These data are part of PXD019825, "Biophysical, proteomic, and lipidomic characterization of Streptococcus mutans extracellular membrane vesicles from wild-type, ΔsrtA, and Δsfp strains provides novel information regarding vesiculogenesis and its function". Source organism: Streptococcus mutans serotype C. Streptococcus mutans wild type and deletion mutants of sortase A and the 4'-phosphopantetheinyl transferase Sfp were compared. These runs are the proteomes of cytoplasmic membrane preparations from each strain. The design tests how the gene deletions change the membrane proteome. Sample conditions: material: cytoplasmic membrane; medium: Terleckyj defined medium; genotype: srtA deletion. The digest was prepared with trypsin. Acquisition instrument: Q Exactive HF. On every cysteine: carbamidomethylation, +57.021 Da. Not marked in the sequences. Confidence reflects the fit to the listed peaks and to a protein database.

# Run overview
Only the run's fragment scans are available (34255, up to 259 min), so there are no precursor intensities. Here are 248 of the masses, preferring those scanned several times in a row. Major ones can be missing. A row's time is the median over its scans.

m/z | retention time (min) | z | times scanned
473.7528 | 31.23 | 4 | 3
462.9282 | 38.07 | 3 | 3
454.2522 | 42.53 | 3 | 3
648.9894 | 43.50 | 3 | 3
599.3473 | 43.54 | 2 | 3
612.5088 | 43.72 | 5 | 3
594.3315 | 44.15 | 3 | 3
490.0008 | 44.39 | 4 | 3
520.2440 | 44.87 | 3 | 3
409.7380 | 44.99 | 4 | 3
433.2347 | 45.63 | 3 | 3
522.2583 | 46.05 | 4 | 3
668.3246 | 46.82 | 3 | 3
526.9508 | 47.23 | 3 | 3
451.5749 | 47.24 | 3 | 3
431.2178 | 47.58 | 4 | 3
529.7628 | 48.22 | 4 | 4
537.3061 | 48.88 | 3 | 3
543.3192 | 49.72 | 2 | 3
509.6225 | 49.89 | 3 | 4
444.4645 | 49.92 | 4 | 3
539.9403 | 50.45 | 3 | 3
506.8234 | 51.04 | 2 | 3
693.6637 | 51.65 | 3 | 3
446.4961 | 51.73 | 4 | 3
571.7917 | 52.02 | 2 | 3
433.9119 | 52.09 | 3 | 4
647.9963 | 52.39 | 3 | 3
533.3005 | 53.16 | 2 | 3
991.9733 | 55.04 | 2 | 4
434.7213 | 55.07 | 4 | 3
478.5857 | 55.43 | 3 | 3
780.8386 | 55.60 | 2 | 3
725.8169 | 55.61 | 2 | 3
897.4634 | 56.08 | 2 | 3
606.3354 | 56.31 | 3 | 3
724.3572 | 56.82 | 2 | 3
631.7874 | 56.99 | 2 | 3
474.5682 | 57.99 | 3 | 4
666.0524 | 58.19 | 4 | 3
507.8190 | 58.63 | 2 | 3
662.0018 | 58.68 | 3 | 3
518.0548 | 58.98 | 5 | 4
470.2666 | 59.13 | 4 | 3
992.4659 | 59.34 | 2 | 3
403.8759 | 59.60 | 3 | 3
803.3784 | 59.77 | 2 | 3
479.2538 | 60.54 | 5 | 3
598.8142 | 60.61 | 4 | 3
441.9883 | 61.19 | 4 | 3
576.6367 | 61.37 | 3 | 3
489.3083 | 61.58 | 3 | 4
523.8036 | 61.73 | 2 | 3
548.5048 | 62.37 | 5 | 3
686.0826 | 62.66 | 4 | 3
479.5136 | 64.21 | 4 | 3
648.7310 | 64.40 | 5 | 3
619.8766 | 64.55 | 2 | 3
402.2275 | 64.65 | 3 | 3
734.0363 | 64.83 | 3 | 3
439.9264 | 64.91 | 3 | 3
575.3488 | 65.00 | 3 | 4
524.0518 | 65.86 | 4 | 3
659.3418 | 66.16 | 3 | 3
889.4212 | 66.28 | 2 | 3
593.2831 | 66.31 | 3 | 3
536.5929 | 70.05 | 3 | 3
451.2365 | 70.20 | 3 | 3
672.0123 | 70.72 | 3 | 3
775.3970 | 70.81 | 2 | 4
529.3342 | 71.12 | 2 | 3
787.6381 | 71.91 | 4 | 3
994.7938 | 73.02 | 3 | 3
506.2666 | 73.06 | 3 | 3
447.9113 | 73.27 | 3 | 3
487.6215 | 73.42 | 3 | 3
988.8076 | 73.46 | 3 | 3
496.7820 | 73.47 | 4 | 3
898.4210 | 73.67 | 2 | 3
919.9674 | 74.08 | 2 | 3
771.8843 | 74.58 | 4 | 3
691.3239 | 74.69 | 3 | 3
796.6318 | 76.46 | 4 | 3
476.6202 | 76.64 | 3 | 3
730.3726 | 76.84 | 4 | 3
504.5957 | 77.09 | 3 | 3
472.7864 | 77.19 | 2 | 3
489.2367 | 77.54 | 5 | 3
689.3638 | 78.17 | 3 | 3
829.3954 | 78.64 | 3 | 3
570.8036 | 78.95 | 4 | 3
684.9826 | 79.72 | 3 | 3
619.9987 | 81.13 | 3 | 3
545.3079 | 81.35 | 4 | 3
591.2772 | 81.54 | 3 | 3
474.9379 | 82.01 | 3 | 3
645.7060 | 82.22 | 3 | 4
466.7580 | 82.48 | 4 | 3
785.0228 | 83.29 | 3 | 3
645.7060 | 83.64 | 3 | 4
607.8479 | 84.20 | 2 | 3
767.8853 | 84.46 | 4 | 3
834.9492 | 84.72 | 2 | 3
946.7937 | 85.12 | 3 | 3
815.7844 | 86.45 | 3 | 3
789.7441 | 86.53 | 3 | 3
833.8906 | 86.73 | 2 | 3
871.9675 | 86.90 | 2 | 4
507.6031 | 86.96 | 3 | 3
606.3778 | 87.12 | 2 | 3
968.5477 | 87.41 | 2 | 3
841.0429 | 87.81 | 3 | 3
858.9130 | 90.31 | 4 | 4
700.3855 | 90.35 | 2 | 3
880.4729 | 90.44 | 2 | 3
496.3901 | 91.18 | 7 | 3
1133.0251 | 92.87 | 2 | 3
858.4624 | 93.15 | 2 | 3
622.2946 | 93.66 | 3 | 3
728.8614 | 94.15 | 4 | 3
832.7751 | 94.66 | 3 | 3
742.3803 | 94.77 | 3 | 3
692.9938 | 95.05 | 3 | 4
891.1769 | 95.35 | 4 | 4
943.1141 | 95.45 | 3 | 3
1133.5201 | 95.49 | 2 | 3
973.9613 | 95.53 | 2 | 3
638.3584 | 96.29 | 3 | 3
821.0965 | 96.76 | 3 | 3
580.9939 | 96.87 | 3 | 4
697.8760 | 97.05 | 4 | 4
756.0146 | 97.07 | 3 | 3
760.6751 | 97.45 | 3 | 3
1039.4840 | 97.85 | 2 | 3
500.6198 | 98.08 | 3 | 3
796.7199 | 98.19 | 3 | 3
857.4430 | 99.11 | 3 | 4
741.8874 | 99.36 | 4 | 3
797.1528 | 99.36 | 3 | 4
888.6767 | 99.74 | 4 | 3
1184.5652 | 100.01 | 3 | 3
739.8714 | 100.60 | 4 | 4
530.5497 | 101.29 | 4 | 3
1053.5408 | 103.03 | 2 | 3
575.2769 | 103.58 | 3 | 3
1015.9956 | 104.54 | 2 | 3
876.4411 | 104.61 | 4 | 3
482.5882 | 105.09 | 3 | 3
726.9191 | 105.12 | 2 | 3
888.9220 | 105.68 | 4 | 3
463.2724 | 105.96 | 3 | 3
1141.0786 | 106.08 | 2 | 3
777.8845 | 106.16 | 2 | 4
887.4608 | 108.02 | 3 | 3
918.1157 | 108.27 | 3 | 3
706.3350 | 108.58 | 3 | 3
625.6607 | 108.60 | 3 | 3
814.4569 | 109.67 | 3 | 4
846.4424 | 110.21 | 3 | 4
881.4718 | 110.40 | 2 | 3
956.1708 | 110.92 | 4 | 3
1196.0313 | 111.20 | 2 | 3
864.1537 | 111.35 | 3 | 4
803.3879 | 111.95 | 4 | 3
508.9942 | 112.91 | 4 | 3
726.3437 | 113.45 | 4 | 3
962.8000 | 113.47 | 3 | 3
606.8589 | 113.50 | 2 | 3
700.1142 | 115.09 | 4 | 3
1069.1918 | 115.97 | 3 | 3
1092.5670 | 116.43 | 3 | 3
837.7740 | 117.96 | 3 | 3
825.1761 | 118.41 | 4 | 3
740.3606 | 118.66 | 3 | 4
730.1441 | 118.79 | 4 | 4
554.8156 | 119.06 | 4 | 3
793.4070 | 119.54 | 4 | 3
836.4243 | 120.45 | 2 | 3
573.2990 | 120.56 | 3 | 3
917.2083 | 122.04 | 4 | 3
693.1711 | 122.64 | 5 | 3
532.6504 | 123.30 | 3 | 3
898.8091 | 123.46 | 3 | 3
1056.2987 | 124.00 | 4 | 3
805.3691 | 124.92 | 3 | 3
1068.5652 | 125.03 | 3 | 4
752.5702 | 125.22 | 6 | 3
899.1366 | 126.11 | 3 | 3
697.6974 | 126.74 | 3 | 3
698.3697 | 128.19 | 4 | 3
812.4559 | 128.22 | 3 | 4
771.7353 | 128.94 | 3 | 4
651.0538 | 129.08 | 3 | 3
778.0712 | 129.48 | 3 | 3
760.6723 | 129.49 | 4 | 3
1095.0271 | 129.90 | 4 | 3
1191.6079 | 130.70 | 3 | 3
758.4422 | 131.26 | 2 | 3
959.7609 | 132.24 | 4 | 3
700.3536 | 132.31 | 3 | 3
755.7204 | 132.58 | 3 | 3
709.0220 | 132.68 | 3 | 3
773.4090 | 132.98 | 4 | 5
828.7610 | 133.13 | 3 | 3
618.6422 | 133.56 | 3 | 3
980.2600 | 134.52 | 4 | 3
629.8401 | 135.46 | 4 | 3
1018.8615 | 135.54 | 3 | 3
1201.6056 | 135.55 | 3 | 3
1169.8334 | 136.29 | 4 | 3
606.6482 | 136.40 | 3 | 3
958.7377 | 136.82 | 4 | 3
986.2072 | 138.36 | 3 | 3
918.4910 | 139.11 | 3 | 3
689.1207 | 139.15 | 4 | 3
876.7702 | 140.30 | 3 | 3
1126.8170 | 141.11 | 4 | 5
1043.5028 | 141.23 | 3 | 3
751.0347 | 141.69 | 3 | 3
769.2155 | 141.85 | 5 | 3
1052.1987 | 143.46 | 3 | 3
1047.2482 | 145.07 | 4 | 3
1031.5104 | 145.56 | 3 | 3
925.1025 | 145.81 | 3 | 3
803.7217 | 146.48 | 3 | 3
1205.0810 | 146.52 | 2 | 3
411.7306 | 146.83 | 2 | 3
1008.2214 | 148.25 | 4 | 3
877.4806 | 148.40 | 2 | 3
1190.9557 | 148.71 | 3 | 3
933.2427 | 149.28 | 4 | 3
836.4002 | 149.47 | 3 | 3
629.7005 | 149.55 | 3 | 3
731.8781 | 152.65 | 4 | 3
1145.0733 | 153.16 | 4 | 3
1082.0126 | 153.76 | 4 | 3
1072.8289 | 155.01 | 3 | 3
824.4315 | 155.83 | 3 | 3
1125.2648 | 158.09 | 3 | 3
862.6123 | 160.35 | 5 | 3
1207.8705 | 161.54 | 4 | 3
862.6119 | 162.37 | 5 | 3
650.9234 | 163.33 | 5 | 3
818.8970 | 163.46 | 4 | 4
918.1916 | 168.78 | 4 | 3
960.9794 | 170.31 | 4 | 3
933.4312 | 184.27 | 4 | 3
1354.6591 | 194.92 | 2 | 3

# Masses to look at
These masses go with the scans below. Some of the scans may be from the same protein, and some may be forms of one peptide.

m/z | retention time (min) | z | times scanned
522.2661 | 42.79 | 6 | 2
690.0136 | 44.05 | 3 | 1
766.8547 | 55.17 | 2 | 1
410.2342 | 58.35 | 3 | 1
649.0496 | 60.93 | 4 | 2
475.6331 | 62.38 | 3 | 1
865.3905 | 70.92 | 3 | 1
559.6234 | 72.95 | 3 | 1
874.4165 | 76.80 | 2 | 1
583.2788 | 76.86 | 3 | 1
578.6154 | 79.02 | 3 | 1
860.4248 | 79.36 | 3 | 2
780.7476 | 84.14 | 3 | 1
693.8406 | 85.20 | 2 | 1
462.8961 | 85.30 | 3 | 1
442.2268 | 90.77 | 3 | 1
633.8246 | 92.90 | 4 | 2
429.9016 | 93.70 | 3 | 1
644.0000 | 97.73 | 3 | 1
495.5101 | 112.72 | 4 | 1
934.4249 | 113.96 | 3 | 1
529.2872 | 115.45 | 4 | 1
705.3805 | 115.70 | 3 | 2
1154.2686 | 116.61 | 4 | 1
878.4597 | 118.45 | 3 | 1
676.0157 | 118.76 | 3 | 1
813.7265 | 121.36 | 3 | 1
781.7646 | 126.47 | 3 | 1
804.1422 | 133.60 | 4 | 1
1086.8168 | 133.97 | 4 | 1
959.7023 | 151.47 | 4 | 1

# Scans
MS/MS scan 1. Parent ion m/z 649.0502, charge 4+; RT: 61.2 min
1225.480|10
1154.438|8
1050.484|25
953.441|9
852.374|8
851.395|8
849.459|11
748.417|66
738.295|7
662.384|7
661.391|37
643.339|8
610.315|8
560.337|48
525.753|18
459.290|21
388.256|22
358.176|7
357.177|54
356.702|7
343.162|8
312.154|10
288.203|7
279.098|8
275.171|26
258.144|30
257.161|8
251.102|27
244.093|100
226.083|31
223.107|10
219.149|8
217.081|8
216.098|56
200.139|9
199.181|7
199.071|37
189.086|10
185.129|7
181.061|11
Annotated peaks:
275.17	y2 +QK
388.26	y3 +L
459.29	y4 +A
560.34	y5 +T
661.39	y6 +T
748.42	y7 +S
849.46	y8 +T
244.09	b2 +NE
357.18	b3 +I
257.16	y2-H2O
258.14	y2-NH3
226.08	b2-H2O
216.10	a2
185.13	internal-IA
189.09	internal-TS
199.07	internal-SE-H2O
200.14	internal-AK
217.08	internal-SE
223.11	internal-SY-CO
251.10	internal-SY
279.10	internal-YD
Suggested sequence: NEIASESYDEAKDEYTSTTALQK
Reliability: 90%
Protein: Large ribosomal subunit protein bL17 (rplQ, Q8DS37)

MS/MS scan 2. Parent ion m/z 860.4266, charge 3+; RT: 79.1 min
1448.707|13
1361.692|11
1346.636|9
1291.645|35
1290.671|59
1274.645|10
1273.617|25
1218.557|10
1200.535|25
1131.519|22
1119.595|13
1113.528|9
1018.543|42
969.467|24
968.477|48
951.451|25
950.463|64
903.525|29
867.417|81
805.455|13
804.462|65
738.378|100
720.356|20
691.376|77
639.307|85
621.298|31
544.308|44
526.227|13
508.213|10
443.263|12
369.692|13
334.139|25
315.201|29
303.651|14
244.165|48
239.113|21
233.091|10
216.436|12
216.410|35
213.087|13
Annotated peaks:
244.17	y2 +PK
315.20	y3 +A
443.26	y4 +Q
544.31	y5 +T
691.38	y6 +F
804.46	y7 +I
903.53	y8 +V
1018.54	y9 +D
1119.60	y10 +T
1290.67	y12 +GN
1361.69	y13 +A
239.11	b2 +HT
526.23	b5 +DAT
639.31	b6 +L
738.38	b7 +V
369.69	b7^2+
867.42	b8 +E
968.48	b9 +T
1131.52	b10 +Y
1218.56	b11 +S
1346.64	b13 +AG
1273.62	y12-NH3
508.21	b5-H2O
621.30	b6-H2O
720.36	b7-H2O
950.46	b9-H2O
1113.53	b10-H2O
1200.54	b11-H2O
Suggested sequence: HTDATLVETYSAGNTDVIFTQAPK
Reliability: 99%
Protein: DUF1827 family protein (IGS65_005145, A0AAX1JZI8)

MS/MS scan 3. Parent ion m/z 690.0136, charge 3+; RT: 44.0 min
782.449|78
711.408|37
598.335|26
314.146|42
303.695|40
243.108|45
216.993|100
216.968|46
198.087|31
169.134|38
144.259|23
Annotated peaks:
598.34	y5
711.41	y6 +L
782.45	y7 +A
243.11	b2 +QN
314.15	b3 +A
Suggested sequence: QNAPVSSSAEDTVALNHLSK
Reliability: 90%
Protein: RNA-binding protein KhpB (khpB, Q8DVX2)

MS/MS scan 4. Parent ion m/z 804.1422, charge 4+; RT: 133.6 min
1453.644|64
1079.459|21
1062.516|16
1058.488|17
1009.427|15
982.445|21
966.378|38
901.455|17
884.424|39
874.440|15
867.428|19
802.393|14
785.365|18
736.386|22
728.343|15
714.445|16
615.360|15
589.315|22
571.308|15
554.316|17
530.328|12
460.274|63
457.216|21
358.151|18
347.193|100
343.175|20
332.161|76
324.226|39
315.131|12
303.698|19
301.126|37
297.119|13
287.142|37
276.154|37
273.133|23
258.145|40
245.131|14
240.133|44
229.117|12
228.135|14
Annotated peaks: none
Suggested sequence: not identified

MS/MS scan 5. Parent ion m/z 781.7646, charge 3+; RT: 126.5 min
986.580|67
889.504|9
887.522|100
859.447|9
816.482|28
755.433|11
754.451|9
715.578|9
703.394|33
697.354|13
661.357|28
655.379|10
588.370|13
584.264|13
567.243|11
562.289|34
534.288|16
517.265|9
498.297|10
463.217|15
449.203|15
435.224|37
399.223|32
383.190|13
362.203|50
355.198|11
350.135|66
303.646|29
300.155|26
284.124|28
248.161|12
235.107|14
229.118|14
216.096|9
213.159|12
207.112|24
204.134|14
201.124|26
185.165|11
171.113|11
Annotated peaks:
248.16	y2 +TK
362.20	y3 +N
588.37	y5 +LI
703.39	y6 +D
816.48	y7 +I
887.52	y8 +A
986.58	y9 +V
235.11	b2 +YA
350.14	b3 +D
463.22	b4 +I
562.29	b5 +V
661.36	b6 +V
207.11	a2
435.22	a4
534.29	a5
171.11	internal-VA
185.17	internal-IV-CO
201.12	internal-DI-CO
213.16	internal-IV
216.10	internal-NT
229.12	internal-DI
284.12	internal-PEG
300.16	internal-ADI
383.19	internal-VPEG
399.22	internal-ADIV
584.26	internal-PEGVSN
Suggested sequence: YADIVVPEGVSNLVAIDLINTK
Reliability: 99%
Protein: Uridine kinase (udk, Q8DTG1)

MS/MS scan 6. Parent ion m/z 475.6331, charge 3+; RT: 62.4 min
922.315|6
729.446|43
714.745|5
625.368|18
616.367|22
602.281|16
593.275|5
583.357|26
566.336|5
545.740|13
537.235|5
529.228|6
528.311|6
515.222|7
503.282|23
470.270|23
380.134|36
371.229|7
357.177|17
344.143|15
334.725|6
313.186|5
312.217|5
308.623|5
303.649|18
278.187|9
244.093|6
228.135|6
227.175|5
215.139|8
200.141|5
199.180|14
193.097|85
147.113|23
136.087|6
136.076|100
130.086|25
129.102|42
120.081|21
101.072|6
Annotated peaks:
147.11	y1 +K
503.28	y4 +DQL
616.37	y5 +L
729.45	y6 +L
228.14	b2 +IN
470.27	b4 +KN
583.36	b5 +I
129.10	y1-H2O
130.09	y1-NH3
371.23	y3-NH3
566.34	b5-NH3
200.14	a2
357.18	internal-LDQ
101.07	imm(Q)
Suggested sequence: INKNIILLDQLK
Reliability: 99%
Protein: DUF1827 family protein (IGS65_005145, A0AAX1JZI8)

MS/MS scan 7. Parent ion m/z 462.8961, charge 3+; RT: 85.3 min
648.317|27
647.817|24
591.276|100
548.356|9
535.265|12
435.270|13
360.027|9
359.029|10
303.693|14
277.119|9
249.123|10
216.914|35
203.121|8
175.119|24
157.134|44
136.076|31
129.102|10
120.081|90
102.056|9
Annotated peaks:
175.12	y1 +R
535.27	y4 +TMQ
277.12	b2 +FE
249.12	a2
102.06	imm(E)
120.08	imm(F)
Suggested sequence: FEFVSLETMQR
Reliability: 90%
Protein: Peptidase T (pepT, Q8CWX9)

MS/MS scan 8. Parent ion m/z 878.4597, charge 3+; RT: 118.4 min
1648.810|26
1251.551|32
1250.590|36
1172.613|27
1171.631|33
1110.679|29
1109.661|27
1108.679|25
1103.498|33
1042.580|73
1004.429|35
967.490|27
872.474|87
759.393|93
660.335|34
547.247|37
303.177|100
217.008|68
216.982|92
Annotated peaks:
303.18	y2 +QR
547.25	y4 +ED
660.34	y5 +L
759.39	y6 +V
872.47	y7 +L
1042.58	y9 +GI
1171.63	y10 +E
1004.43	b8
1103.50	b9 +V
1250.59	b10 +F
1648.81	b14
Suggested sequence: SYRQEPQDVFIVEGILVLEDQR
Reliability: 99%
Protein: Uridine kinase (udk, Q8DTG1)

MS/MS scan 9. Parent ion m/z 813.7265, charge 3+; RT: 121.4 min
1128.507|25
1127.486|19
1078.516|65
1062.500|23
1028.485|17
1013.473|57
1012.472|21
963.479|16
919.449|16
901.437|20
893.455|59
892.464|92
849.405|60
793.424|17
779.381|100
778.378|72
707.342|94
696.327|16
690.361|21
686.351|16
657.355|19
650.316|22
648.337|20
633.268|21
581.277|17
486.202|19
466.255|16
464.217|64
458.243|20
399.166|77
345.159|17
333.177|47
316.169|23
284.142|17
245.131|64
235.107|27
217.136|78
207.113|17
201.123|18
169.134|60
Annotated peaks:
648.34	y5
892.46	y7 +PF
963.48	y8 +A
1078.52	y9 +D
919.45	b9
778.38	y6-NH3
345.16	b3-H2O
458.24	b4-H2O
686.35	b6-H2O
901.44	b9-H2O
633.27	internal-PFMEQ
Suggested sequence: QFSIIDTGGIDDVDAPFMEQIK
Reliability: 60%
Not ruled out: other (40%)
Protein: GTPase Der (der, Q8DS90), if the peptide is right

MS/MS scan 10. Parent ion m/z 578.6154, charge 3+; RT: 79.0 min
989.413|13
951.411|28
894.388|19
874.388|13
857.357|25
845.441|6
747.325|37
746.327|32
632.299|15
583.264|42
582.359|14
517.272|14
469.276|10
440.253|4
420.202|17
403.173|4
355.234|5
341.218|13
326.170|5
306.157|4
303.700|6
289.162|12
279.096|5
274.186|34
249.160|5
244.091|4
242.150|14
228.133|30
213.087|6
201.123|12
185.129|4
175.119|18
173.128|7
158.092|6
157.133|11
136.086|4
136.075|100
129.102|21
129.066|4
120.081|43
Annotated peaks:
175.12	y1 +R
306.16	y2 +M
420.20	y3 +N
583.26	y4 +Y
746.33	y5 +Y
874.39	y6 +Q
989.41	y7 +D
228.13	b2 +VQ
341.22	b3 +L
469.28	b4 +Q
582.36	b5 +I
158.09	y1-NH3
403.17	y3-NH3
857.36	y6-NH3
242.15	internal-QL
244.09	internal-DQ
279.10	internal-YD
355.23	internal-LQI
136.08	imm(Y)
Suggested sequence: VQLQIYDQYYNMR
Reliability: 99%
Protein: Peptidase T (pepT, Q8CWX9)

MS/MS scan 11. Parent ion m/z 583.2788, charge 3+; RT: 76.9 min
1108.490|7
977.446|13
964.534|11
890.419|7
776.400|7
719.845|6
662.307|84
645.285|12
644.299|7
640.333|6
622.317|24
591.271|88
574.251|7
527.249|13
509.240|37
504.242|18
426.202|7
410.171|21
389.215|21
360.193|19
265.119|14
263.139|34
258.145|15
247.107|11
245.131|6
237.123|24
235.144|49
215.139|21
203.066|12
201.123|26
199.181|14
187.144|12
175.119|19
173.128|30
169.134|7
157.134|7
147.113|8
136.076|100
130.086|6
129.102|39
Annotated peaks:
147.11	y1 +K
389.22	y3 +NQ
504.24	y4 +D
591.27	y5 +S
662.31	y6 +A
890.42	y8 +DL
977.45	y9 +S
1108.49	y10 +M
263.14	b2 +VY
426.20	b3 +Y
527.25	b4 +T
640.33	b5 +I
129.10	y1-H2O
130.09	y1-NH3
258.15	y2-NH3
574.25	y5-NH3
644.30	y6-H2O
645.29	y6-NH3
245.13	b2-H2O
509.24	b4-H2O
622.32	b5-H2O
235.14	a2
187.14	internal-TI-CO
203.07	internal-SD
215.14	internal-TI
237.12	internal-YT-CO
247.11	internal-YT-H2O
265.12	internal-YT
136.08	imm(Y)
Suggested sequence: VYYTIMSDLASDNQK
Reliability: 99%
Protein: Ribosome-binding factor A (rbfA, Q8DVP8)

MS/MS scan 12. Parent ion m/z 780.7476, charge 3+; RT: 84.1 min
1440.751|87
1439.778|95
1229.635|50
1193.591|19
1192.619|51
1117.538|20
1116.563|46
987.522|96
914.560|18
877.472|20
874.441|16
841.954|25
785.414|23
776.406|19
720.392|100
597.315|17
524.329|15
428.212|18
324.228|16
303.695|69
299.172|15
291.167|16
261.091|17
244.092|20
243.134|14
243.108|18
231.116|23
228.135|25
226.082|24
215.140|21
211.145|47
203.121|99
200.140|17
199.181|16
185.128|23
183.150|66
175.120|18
Annotated peaks:
291.17	y3 +GSK
987.52	y10
1116.56	y11 +E
1229.64	y12 +I
1439.78	y14 +PI
720.39	y14^2+
231.12	b2 +VM
776.41	y15-NH3^2+
203.12	a2
183.15	internal-PI-CO
185.13	internal-LA
200.14	internal-NL-CO
211.15	internal-PI
215.14	internal-IE-CO
226.08	internal-EN-H2O
228.14	internal-NL
243.13	internal-IE
244.09	internal-EN
261.09	internal-ME
299.17	internal-NLA
324.23	internal-PII
428.21	internal-ENLA
Suggested sequence: VMENLAIEPIIEPIRGGTDGSK via the M+1 peak
Reliability: 85%
Not ruled out: other (15%)
Protein: Peptidase T (pepT, Q8CWX9)

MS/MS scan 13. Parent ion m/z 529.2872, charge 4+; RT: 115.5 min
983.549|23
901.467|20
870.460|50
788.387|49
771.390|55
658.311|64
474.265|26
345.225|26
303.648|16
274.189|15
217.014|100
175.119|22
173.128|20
Annotated peaks:
175.12	y1 +R
345.23	y3 +GI
474.27	y4 +E
788.39	y7 +NAE
901.47	y8 +L
658.31	b6
771.39	b7 +I
870.46	b8 +V
983.55	b9 +L
Suggested sequence: AIDRSDIVLMVLNAEEGIR
Reliability: 99%
Protein: GTPase Der (der, Q8DS90)

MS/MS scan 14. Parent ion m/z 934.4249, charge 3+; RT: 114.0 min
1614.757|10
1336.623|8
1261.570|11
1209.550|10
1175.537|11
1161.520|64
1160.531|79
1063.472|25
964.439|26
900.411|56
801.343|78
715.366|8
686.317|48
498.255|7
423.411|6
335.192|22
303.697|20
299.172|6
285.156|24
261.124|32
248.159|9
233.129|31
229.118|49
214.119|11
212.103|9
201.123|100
Annotated peaks:
248.16	y2 +TK
335.19	y3 +S
498.26	y4 +Y
686.32	y6 +GM
801.34	y7 +N[+0.9840]
900.41	y8 +V
1063.47	y9 +Y
1160.53	y10 +P
1261.57	y11 +T
229.12	b2 +DI
964.44	b7
1175.54	b9 +PN
201.12	a2
212.10	internal-PN
233.13	internal-PY-CO
261.12	internal-PY
Suggested sequence: DIMDFWRPNYTTTPYVN[+0.9840]GMYSTK
Reliability: 99%
Protein: Hydroxymethylglutaryl-CoA synthase (IGS65_003480, A0AAX1K430)

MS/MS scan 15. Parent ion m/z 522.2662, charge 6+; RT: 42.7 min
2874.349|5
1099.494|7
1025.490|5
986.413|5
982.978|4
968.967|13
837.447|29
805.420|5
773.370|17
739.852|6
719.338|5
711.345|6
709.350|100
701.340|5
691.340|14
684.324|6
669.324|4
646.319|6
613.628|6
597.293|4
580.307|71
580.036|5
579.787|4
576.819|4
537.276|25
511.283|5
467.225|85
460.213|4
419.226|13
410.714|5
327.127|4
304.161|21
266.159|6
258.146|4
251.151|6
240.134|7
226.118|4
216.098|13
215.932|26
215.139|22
Annotated peaks: none
Suggested sequence: not identified

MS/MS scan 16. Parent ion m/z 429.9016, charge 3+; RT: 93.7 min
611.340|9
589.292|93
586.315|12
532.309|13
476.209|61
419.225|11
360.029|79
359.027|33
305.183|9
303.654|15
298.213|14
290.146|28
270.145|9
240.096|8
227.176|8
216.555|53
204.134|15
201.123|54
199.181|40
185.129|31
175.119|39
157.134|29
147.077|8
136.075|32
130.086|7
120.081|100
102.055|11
Annotated peaks:
175.12	y1 +R
290.15	y2 +D
476.21	y4 +GE
589.29	y5 +L
586.32	b6
270.15	b3-H2O
147.08	a2
298.21	internal-AIL
102.06	imm(E)
Suggested sequence: SSLINAILGEDR
Reliability: 90%
Protein: GTPase Der (der, Q8DS90)

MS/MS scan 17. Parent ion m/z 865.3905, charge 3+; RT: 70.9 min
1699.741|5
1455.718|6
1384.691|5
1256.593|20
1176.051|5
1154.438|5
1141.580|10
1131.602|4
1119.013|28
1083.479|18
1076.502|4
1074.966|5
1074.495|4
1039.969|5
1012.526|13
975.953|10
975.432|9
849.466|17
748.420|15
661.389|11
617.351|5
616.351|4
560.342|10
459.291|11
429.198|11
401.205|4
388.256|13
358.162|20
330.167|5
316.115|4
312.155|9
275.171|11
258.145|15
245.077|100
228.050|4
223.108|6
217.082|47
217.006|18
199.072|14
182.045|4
Against scan 1, the neutral mass is about 0.98 Da heavier. Recurring here: that scan's y2, y3, y4, y5, y6, y7 and y8. Moved by the same mass: scan 1's b2 to 245.08, b3 to 358.16.
Annotated peaks:
275.17	y2 +QK
388.26	y3 +L
459.29	y4 +A
560.34	y5 +T
661.39	y6 +T
748.42	y7 +S
849.47	y8 +T
1012.53	y9 +Y
1141.58	y10 +E
1256.59	y11 +D
1384.69	y12 +K
1455.72	y13 +A
1039.97	y18^2+
1083.48	y19^2+ +S
1119.01	y20^2+ +A
245.08	b2 +N[+0.9840]E
358.16	b3 +I
429.20	b4 +A
258.15	y2-NH3
1074.50	y19-H2O^2+
1074.97	y19-NH3^2+
228.05	b2-NH3
217.08	a2
330.17	a3
401.21	a4
316.12	internal-DEA
Suggested sequence: N[+0.9840]EIASESYDEAKDEYTSTTALQK
Reliability: 95%
Protein: Large ribosomal subunit protein bL17 (rplQ, Q8DS37)

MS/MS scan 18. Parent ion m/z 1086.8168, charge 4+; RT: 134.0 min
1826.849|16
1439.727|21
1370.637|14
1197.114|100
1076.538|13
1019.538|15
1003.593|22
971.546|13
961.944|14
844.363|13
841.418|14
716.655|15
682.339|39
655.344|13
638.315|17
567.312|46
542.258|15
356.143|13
Annotated peaks: none
Suggested sequence: no reliable match

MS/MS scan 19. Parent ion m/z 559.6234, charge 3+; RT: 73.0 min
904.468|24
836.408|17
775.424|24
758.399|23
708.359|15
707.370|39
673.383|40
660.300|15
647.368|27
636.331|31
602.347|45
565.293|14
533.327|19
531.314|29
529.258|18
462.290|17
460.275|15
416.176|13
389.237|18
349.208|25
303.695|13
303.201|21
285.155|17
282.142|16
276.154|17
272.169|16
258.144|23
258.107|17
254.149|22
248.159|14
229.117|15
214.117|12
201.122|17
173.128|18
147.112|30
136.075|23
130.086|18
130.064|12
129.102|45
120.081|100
Annotated peaks:
147.11	y1 +K
248.16	y2 +T
349.21	y3 +T
462.29	y4 +L
533.33	y5 +A
647.37	y6 +N
775.42	y7 +Q
904.47	y8 +E
201.12	b2 +IS
529.26	b5 +AQE
660.30	b6 +M
129.10	y1-H2O
130.09	y1-NH3
758.40	y7-NH3
254.15	b3-H2O
173.13	a2
416.18	internal-SAQE
Suggested sequence: ISAQEMLEQNALTTK
Reliability: 99%
Protein: RNA-binding protein KhpB (khpB, Q8DVX2)

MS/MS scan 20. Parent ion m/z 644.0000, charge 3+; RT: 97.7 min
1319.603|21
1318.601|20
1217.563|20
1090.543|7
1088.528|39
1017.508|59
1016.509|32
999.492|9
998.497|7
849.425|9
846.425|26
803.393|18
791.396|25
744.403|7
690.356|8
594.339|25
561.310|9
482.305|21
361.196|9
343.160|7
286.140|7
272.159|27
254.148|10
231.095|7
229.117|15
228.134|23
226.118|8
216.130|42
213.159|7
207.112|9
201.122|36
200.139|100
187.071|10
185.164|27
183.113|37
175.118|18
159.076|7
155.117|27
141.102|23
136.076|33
Annotated peaks:
482.31	y4
744.40	y6 +FD
1017.51	y9 +GTD
1088.53	y10 +A
1217.56	y11 +E
228.13	b2 +NI
999.49	y9-H2O
200.14	a2
254.15	internal-ISA-H2O
272.16	internal-ISA
Suggested sequence: NISAILTEAGTDFDHVVK
Reliability: 90%
Protein: RidA family protein (IGS65_001790, A0AAX1K384)

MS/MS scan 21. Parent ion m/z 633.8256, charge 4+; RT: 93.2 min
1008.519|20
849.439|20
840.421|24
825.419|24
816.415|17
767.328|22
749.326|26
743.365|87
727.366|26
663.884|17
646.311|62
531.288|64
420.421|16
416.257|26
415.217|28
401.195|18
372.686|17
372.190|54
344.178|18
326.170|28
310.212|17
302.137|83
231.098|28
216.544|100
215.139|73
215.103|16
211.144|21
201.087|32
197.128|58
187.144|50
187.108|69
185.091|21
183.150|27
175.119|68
Annotated peaks:
175.12	y1 +R
749.33	y6
215.14	b2 +IT
344.18	b3 +E
401.20	b4 +G
197.13	b2-H2O
326.17	b3-H2O
187.14	a2
Suggested sequence: ITEGFHIAKISDKTELSNM[+15.9949]PER
Reliability: 50%
Not ruled out: other (50%)
Protein: Transcriptional regulator possible antiterminator (celR, Q8DT02), if the peptide is right

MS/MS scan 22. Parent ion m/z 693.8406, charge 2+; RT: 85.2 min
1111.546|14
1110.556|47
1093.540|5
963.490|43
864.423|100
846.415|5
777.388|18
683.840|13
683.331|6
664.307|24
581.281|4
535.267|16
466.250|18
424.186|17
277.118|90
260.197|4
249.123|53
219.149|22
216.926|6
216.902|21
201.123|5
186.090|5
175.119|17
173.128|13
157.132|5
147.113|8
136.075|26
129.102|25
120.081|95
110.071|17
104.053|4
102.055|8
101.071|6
Same neutral mass as scan 7, in a different charge state and at about the same time. The peaks in common include that scan's b2, y1 and y4.
Annotated peaks:
175.12	y1 +R
535.27	y4 +TMQ
664.31	y5 +E
777.39	y6 +L
864.42	y7 +S
963.49	y8 +V
1110.56	y9 +F
277.12	b2 +FE
424.19	b3 +F
846.42	y7-H2O
1093.54	y9-NH3
249.12	a2
173.13	internal-SL-CO
201.12	internal-SL
101.07	imm(Q)
102.06	imm(E)
104.05	imm(M)
120.08	imm(F)
Suggested sequence: FEFVSLETMQR
Reliability: 99%
Protein: Peptidase T (pepT, Q8CWX9)

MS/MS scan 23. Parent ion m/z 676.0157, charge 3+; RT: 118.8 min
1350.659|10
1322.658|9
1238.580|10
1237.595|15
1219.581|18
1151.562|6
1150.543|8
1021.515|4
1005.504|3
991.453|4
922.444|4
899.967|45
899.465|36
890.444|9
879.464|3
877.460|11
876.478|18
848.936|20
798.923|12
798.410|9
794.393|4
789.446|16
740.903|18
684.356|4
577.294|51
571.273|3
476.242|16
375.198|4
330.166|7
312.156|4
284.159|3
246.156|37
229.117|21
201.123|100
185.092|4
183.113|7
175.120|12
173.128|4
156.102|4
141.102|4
Annotated peaks: none
Suggested sequence: unassigned

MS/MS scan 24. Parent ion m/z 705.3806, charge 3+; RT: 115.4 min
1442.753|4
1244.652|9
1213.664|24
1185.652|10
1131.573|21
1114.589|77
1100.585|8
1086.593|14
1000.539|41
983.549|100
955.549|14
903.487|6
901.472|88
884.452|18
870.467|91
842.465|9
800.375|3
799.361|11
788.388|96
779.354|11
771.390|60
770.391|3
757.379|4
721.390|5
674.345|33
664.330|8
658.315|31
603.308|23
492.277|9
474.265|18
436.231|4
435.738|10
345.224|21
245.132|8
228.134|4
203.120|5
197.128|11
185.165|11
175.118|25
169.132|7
Same neutral mass as scan 13, in a different charge state and at about the same time. Shared peaks include that scan's b7, b8, b9, y1, y3, y4, y7 and y8.
Annotated peaks:
175.12	y1 +R
345.22	y3 +GI
474.27	y4 +E
603.31	y5 +E
674.35	y6 +A
788.39	y7 +N
901.47	y8 +L
1000.54	y9 +V
1131.57	y10 +M
1244.65	y11 +L
658.32	b6
771.39	b7 +I
870.47	b8 +V
435.74	b8^2+
983.55	b9 +L
492.28	b9^2+
1114.59	b10 +M
1213.66	b11 +V
884.45	y8-NH3
842.47	a8
955.55	a9
1086.59	a10
228.13	internal-LN
245.13	internal-LM
Suggested sequence: AIDRSDIVLMVLNAEEGIR
Reliability: 99%
Protein: GTPase Der (der, Q8DS90)

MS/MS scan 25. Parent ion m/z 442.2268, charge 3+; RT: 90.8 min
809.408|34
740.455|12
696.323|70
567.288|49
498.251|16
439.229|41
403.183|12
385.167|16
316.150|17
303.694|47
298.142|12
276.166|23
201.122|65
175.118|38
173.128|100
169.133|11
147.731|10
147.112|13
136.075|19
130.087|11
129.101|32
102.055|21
Annotated peaks:
175.12	y1 +R
276.17	y2 +T
439.23	y3 +Y
567.29	y4 +Q
696.32	y5 +E
809.41	y6 +I
201.12	b2 +SL
316.15	b3 +D
403.18	b4 +S
298.14	b3-H2O
385.17	b4-H2O
498.25	b5-H2O
173.13	a2
102.06	imm(E)
136.08	imm(Y)
Suggested sequence: SLDSIIEQYTR
Reliability: 90%
Protein: Uridine kinase (udk, Q8DTG1)

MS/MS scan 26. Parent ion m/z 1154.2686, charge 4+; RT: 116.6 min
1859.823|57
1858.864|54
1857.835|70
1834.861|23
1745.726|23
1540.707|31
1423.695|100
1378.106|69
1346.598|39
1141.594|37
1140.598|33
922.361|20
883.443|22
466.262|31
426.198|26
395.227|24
Annotated peaks: none
Suggested sequence: not identified

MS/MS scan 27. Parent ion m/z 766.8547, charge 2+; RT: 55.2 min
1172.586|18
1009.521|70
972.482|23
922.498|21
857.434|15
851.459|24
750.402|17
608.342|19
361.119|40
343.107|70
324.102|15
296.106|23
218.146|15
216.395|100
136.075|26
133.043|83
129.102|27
Annotated peaks:
218.15	y2 +AK
608.34	y5 +LNY
750.40	y7 +AA
851.46	y8 +T
922.50	y9 +A
1009.52	y10 +S
1172.59	y11 +Y
361.12	b3 +EAC
129.10	y1-H2O
343.11	b3-H2O
296.11	internal-CY-CO
324.10	internal-CY
133.04	imm(C(cam))
136.08	imm(Y)
Suggested sequence: EACYSATAALNYAK
Reliability: 99%
Protein: Hydroxymethylglutaryl-CoA synthase (IGS65_003480, A0AAX1K430)

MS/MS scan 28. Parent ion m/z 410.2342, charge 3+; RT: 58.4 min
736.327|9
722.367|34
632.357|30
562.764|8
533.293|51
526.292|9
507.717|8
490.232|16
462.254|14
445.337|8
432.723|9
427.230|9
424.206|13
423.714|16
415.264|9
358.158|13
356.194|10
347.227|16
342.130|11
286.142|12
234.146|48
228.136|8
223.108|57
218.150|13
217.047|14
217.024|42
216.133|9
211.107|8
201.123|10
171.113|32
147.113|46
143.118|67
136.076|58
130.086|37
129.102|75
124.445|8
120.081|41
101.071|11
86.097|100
Annotated peaks:
147.11	y1 +K
234.15	y2 +S
347.23	y3 +L
462.25	y4 +D
533.29	y5 +A
632.36	y6 +V
171.11	b2 +AV
526.29	b5 +LNQ
129.10	y1-H2O
130.09	y1-NH3
216.13	y2-H2O
143.12	a2
201.12	internal-LS
228.14	internal-LN
286.14	internal-VAD
356.19	internal-LNQ
427.23	internal-LNQA
86.10	imm(L/I)
101.07	imm(Q)
Suggested sequence: AVLNQAVADLSK
Reliability: 99%
Protein: DNA protection during starvation protein (dps, Q9KWH3)

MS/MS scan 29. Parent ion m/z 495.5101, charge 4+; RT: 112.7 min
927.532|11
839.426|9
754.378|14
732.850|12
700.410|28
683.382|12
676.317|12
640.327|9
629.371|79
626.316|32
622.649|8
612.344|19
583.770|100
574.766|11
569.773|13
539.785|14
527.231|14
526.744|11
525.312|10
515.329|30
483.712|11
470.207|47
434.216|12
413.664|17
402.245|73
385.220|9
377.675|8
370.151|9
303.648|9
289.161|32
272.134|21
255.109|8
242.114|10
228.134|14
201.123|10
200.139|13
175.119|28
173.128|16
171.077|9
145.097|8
Annotated peaks:
175.12	y1 +R
201.12	b2 +SL
173.13	a2
Suggested sequence: SLFDWVGLANFGNVLNGR
Reliability: 60%
Not ruled out: other (40%)
Protein: Maltose/maltodextrin transport system permease protein (IGS65_000890, A0AAX1K2T3), if the peptide is right

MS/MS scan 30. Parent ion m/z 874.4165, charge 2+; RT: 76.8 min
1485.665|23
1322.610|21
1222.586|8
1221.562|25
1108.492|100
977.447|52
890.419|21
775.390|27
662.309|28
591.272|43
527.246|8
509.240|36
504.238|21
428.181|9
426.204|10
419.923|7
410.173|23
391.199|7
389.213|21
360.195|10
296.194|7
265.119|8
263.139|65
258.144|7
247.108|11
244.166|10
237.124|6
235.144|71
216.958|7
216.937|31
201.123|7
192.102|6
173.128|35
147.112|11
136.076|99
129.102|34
The same neutral mass as scan 11, in a different charge state and at about the same time. Recurring here: scan 11's y1, y3, y4, y5, y6, y8, y9 and y10.
Annotated peaks:
147.11	y1 +K
389.21	y3 +NQ
504.24	y4 +D
591.27	y5 +S
662.31	y6 +A
775.39	y7 +L
890.42	y8 +D
977.45	y9 +S
1108.49	y10 +M
1221.56	y11 +I
1322.61	y12 +T
1485.67	y13 +Y
263.14	b2 +VY
426.20	b3 +Y
527.25	b4 +T
129.10	y1-H2O
258.14	y2-NH3
509.24	b4-H2O
235.14	a2
237.12	internal-YT-CO
247.11	internal-YT-H2O
265.12	internal-YT
410.17	internal-YYT-H2O
428.18	internal-YYT
136.08	imm(Y)
Suggested sequence: VYYTIMSDLASDNQK
Reliability: 99%
Protein: Ribosome-binding factor A (rbfA, Q8DVP8)

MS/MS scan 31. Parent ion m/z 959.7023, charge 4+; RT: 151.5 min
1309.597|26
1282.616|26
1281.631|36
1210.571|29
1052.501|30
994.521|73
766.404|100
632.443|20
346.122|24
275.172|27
Annotated peaks:
275.17	y2 +QK
766.40	y6
994.52	y8 +EV
1210.57	y10 +SE
1281.63	y11 +A
1052.50	b9
1309.60	b12 +ADA
346.12	internal-SEE
Suggested sequence: GKQTFEDFVADAFDEVDNGADIAVASEEVSQYIQK
Reliability: 60%
Not ruled out: other (40%)
Protein: a variant or close relative of RNA-binding protein KhpB (khpB, Q8DVX2), if the peptide is right

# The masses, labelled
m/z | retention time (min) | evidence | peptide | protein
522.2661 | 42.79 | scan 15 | unassigned | -
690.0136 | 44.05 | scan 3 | QNAPVSSSAEDTVALNHLSK | khpB
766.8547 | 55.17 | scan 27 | EACYSATAALNYAK | Hydroxymethylglutaryl-CoA synthase (A0AAX1K430)
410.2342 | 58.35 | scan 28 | AVLNQAVADLSK | dps
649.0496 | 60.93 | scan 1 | NEIASESYDEAKDEYTSTTALQK | rplQ
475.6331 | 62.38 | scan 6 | INKNIILLDQLK | DUF1827 family protein (A0AAX1JZI8)
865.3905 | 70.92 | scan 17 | N[+0.9840]EIASESYDEAKDEYTSTTALQK | rplQ
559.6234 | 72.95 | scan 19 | ISAQEMLEQNALTTK | khpB
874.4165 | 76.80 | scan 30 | VYYTIMSDLASDNQK | rbfA
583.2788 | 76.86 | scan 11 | VYYTIMSDLASDNQK | rbfA
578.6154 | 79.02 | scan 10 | VQLQIYDQYYNMR | pepT
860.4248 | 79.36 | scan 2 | HTDATLVETYSAGNTDVIFTQAPK | DUF1827 family protein (A0AAX1JZI8)
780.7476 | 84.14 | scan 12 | VMENLAIEPIIEPIRGGTDGSK via the M+1 peak | pepT
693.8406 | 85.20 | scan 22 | FEFVSLETMQR | pepT
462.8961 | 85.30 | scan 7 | FEFVSLETMQR | pepT
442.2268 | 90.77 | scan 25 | SLDSIIEQYTR | udk
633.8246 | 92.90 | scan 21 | ITEGFHIAKISDKTELSNM[+15.9949]PER (uncertain) | celR, if the peptide is right
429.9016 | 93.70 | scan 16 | SSLINAILGEDR | der
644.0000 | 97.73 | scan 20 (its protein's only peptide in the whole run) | NISAILTEAGTDFDHVVK | RidA family protein (A0AAX1K384) (rests on one peptide)
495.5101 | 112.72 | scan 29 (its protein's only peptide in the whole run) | SLFDWVGLANFGNVLNGR (uncertain) | Maltose/maltodextrin transport system permease protein (A0AAX1K2T3), if the peptide is right (rests on one peptide)
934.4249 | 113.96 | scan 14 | DIMDFWRPNYTTTPYVN[+0.9840]GMYSTK | Hydroxymethylglutaryl-CoA synthase (A0AAX1K430)
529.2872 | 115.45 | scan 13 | AIDRSDIVLMVLNAEEGIR | der
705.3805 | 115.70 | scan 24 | AIDRSDIVLMVLNAEEGIR | der
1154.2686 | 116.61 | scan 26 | unassigned | -
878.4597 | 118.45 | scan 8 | SYRQEPQDVFIVEGILVLEDQR | udk
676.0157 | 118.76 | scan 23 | unassigned | -
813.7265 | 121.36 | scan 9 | QFSIIDTGGIDDVDAPFMEQIK (uncertain) | der, if the peptide is right
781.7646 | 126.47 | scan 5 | YADIVVPEGVSNLVAIDLINTK | udk
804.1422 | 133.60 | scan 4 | unassigned | -
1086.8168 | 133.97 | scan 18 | unassigned | -
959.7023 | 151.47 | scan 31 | GKQTFEDFVADAFDEVDNGADIAVASEEVSQYIQK (uncertain) | a variant or close relative of khpB, if the peptide is right

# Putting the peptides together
- Scans 2 and 6: 2 peptides of DUF1827 family protein (IGS65_005145, A0AAX1JZI8). These scans cover residues 20-43 and 73-84 of its 100 residues.
- Scans 3 and 19: 2 peptides of RNA-binding protein KhpB (khpB, Q8DVX2). These scans cover residues 77-96 and 122-136 of its 322 residues. Scan 31 may belong here too.
- Scans 5, 8 and 25: 3 peptides of Uridine kinase (udk, Q8DTG1). These scans cover residues 99-120, 153-163 and 179-200 of its 209 residues.
- Scans 7, 10, 12 and 22: 3 peptides of Peptidase T (pepT, Q8CWX9). These scans cover residues 312-324, 340-361 and 383-393 of its 406 residues.
- Scans 13, 16 and 24: 2 peptides of GTPase Der (der, Q8DS90). These scans cover residues 188-199 and 254-272 of its 436 residues. Scan 9 may belong here too.
- Scans 14 and 27: 2 peptides of Hydroxymethylglutaryl-CoA synthase (IGS65_003480, A0AAX1K430). These scans cover residues 109-122 and 181-203 of its 391 residues.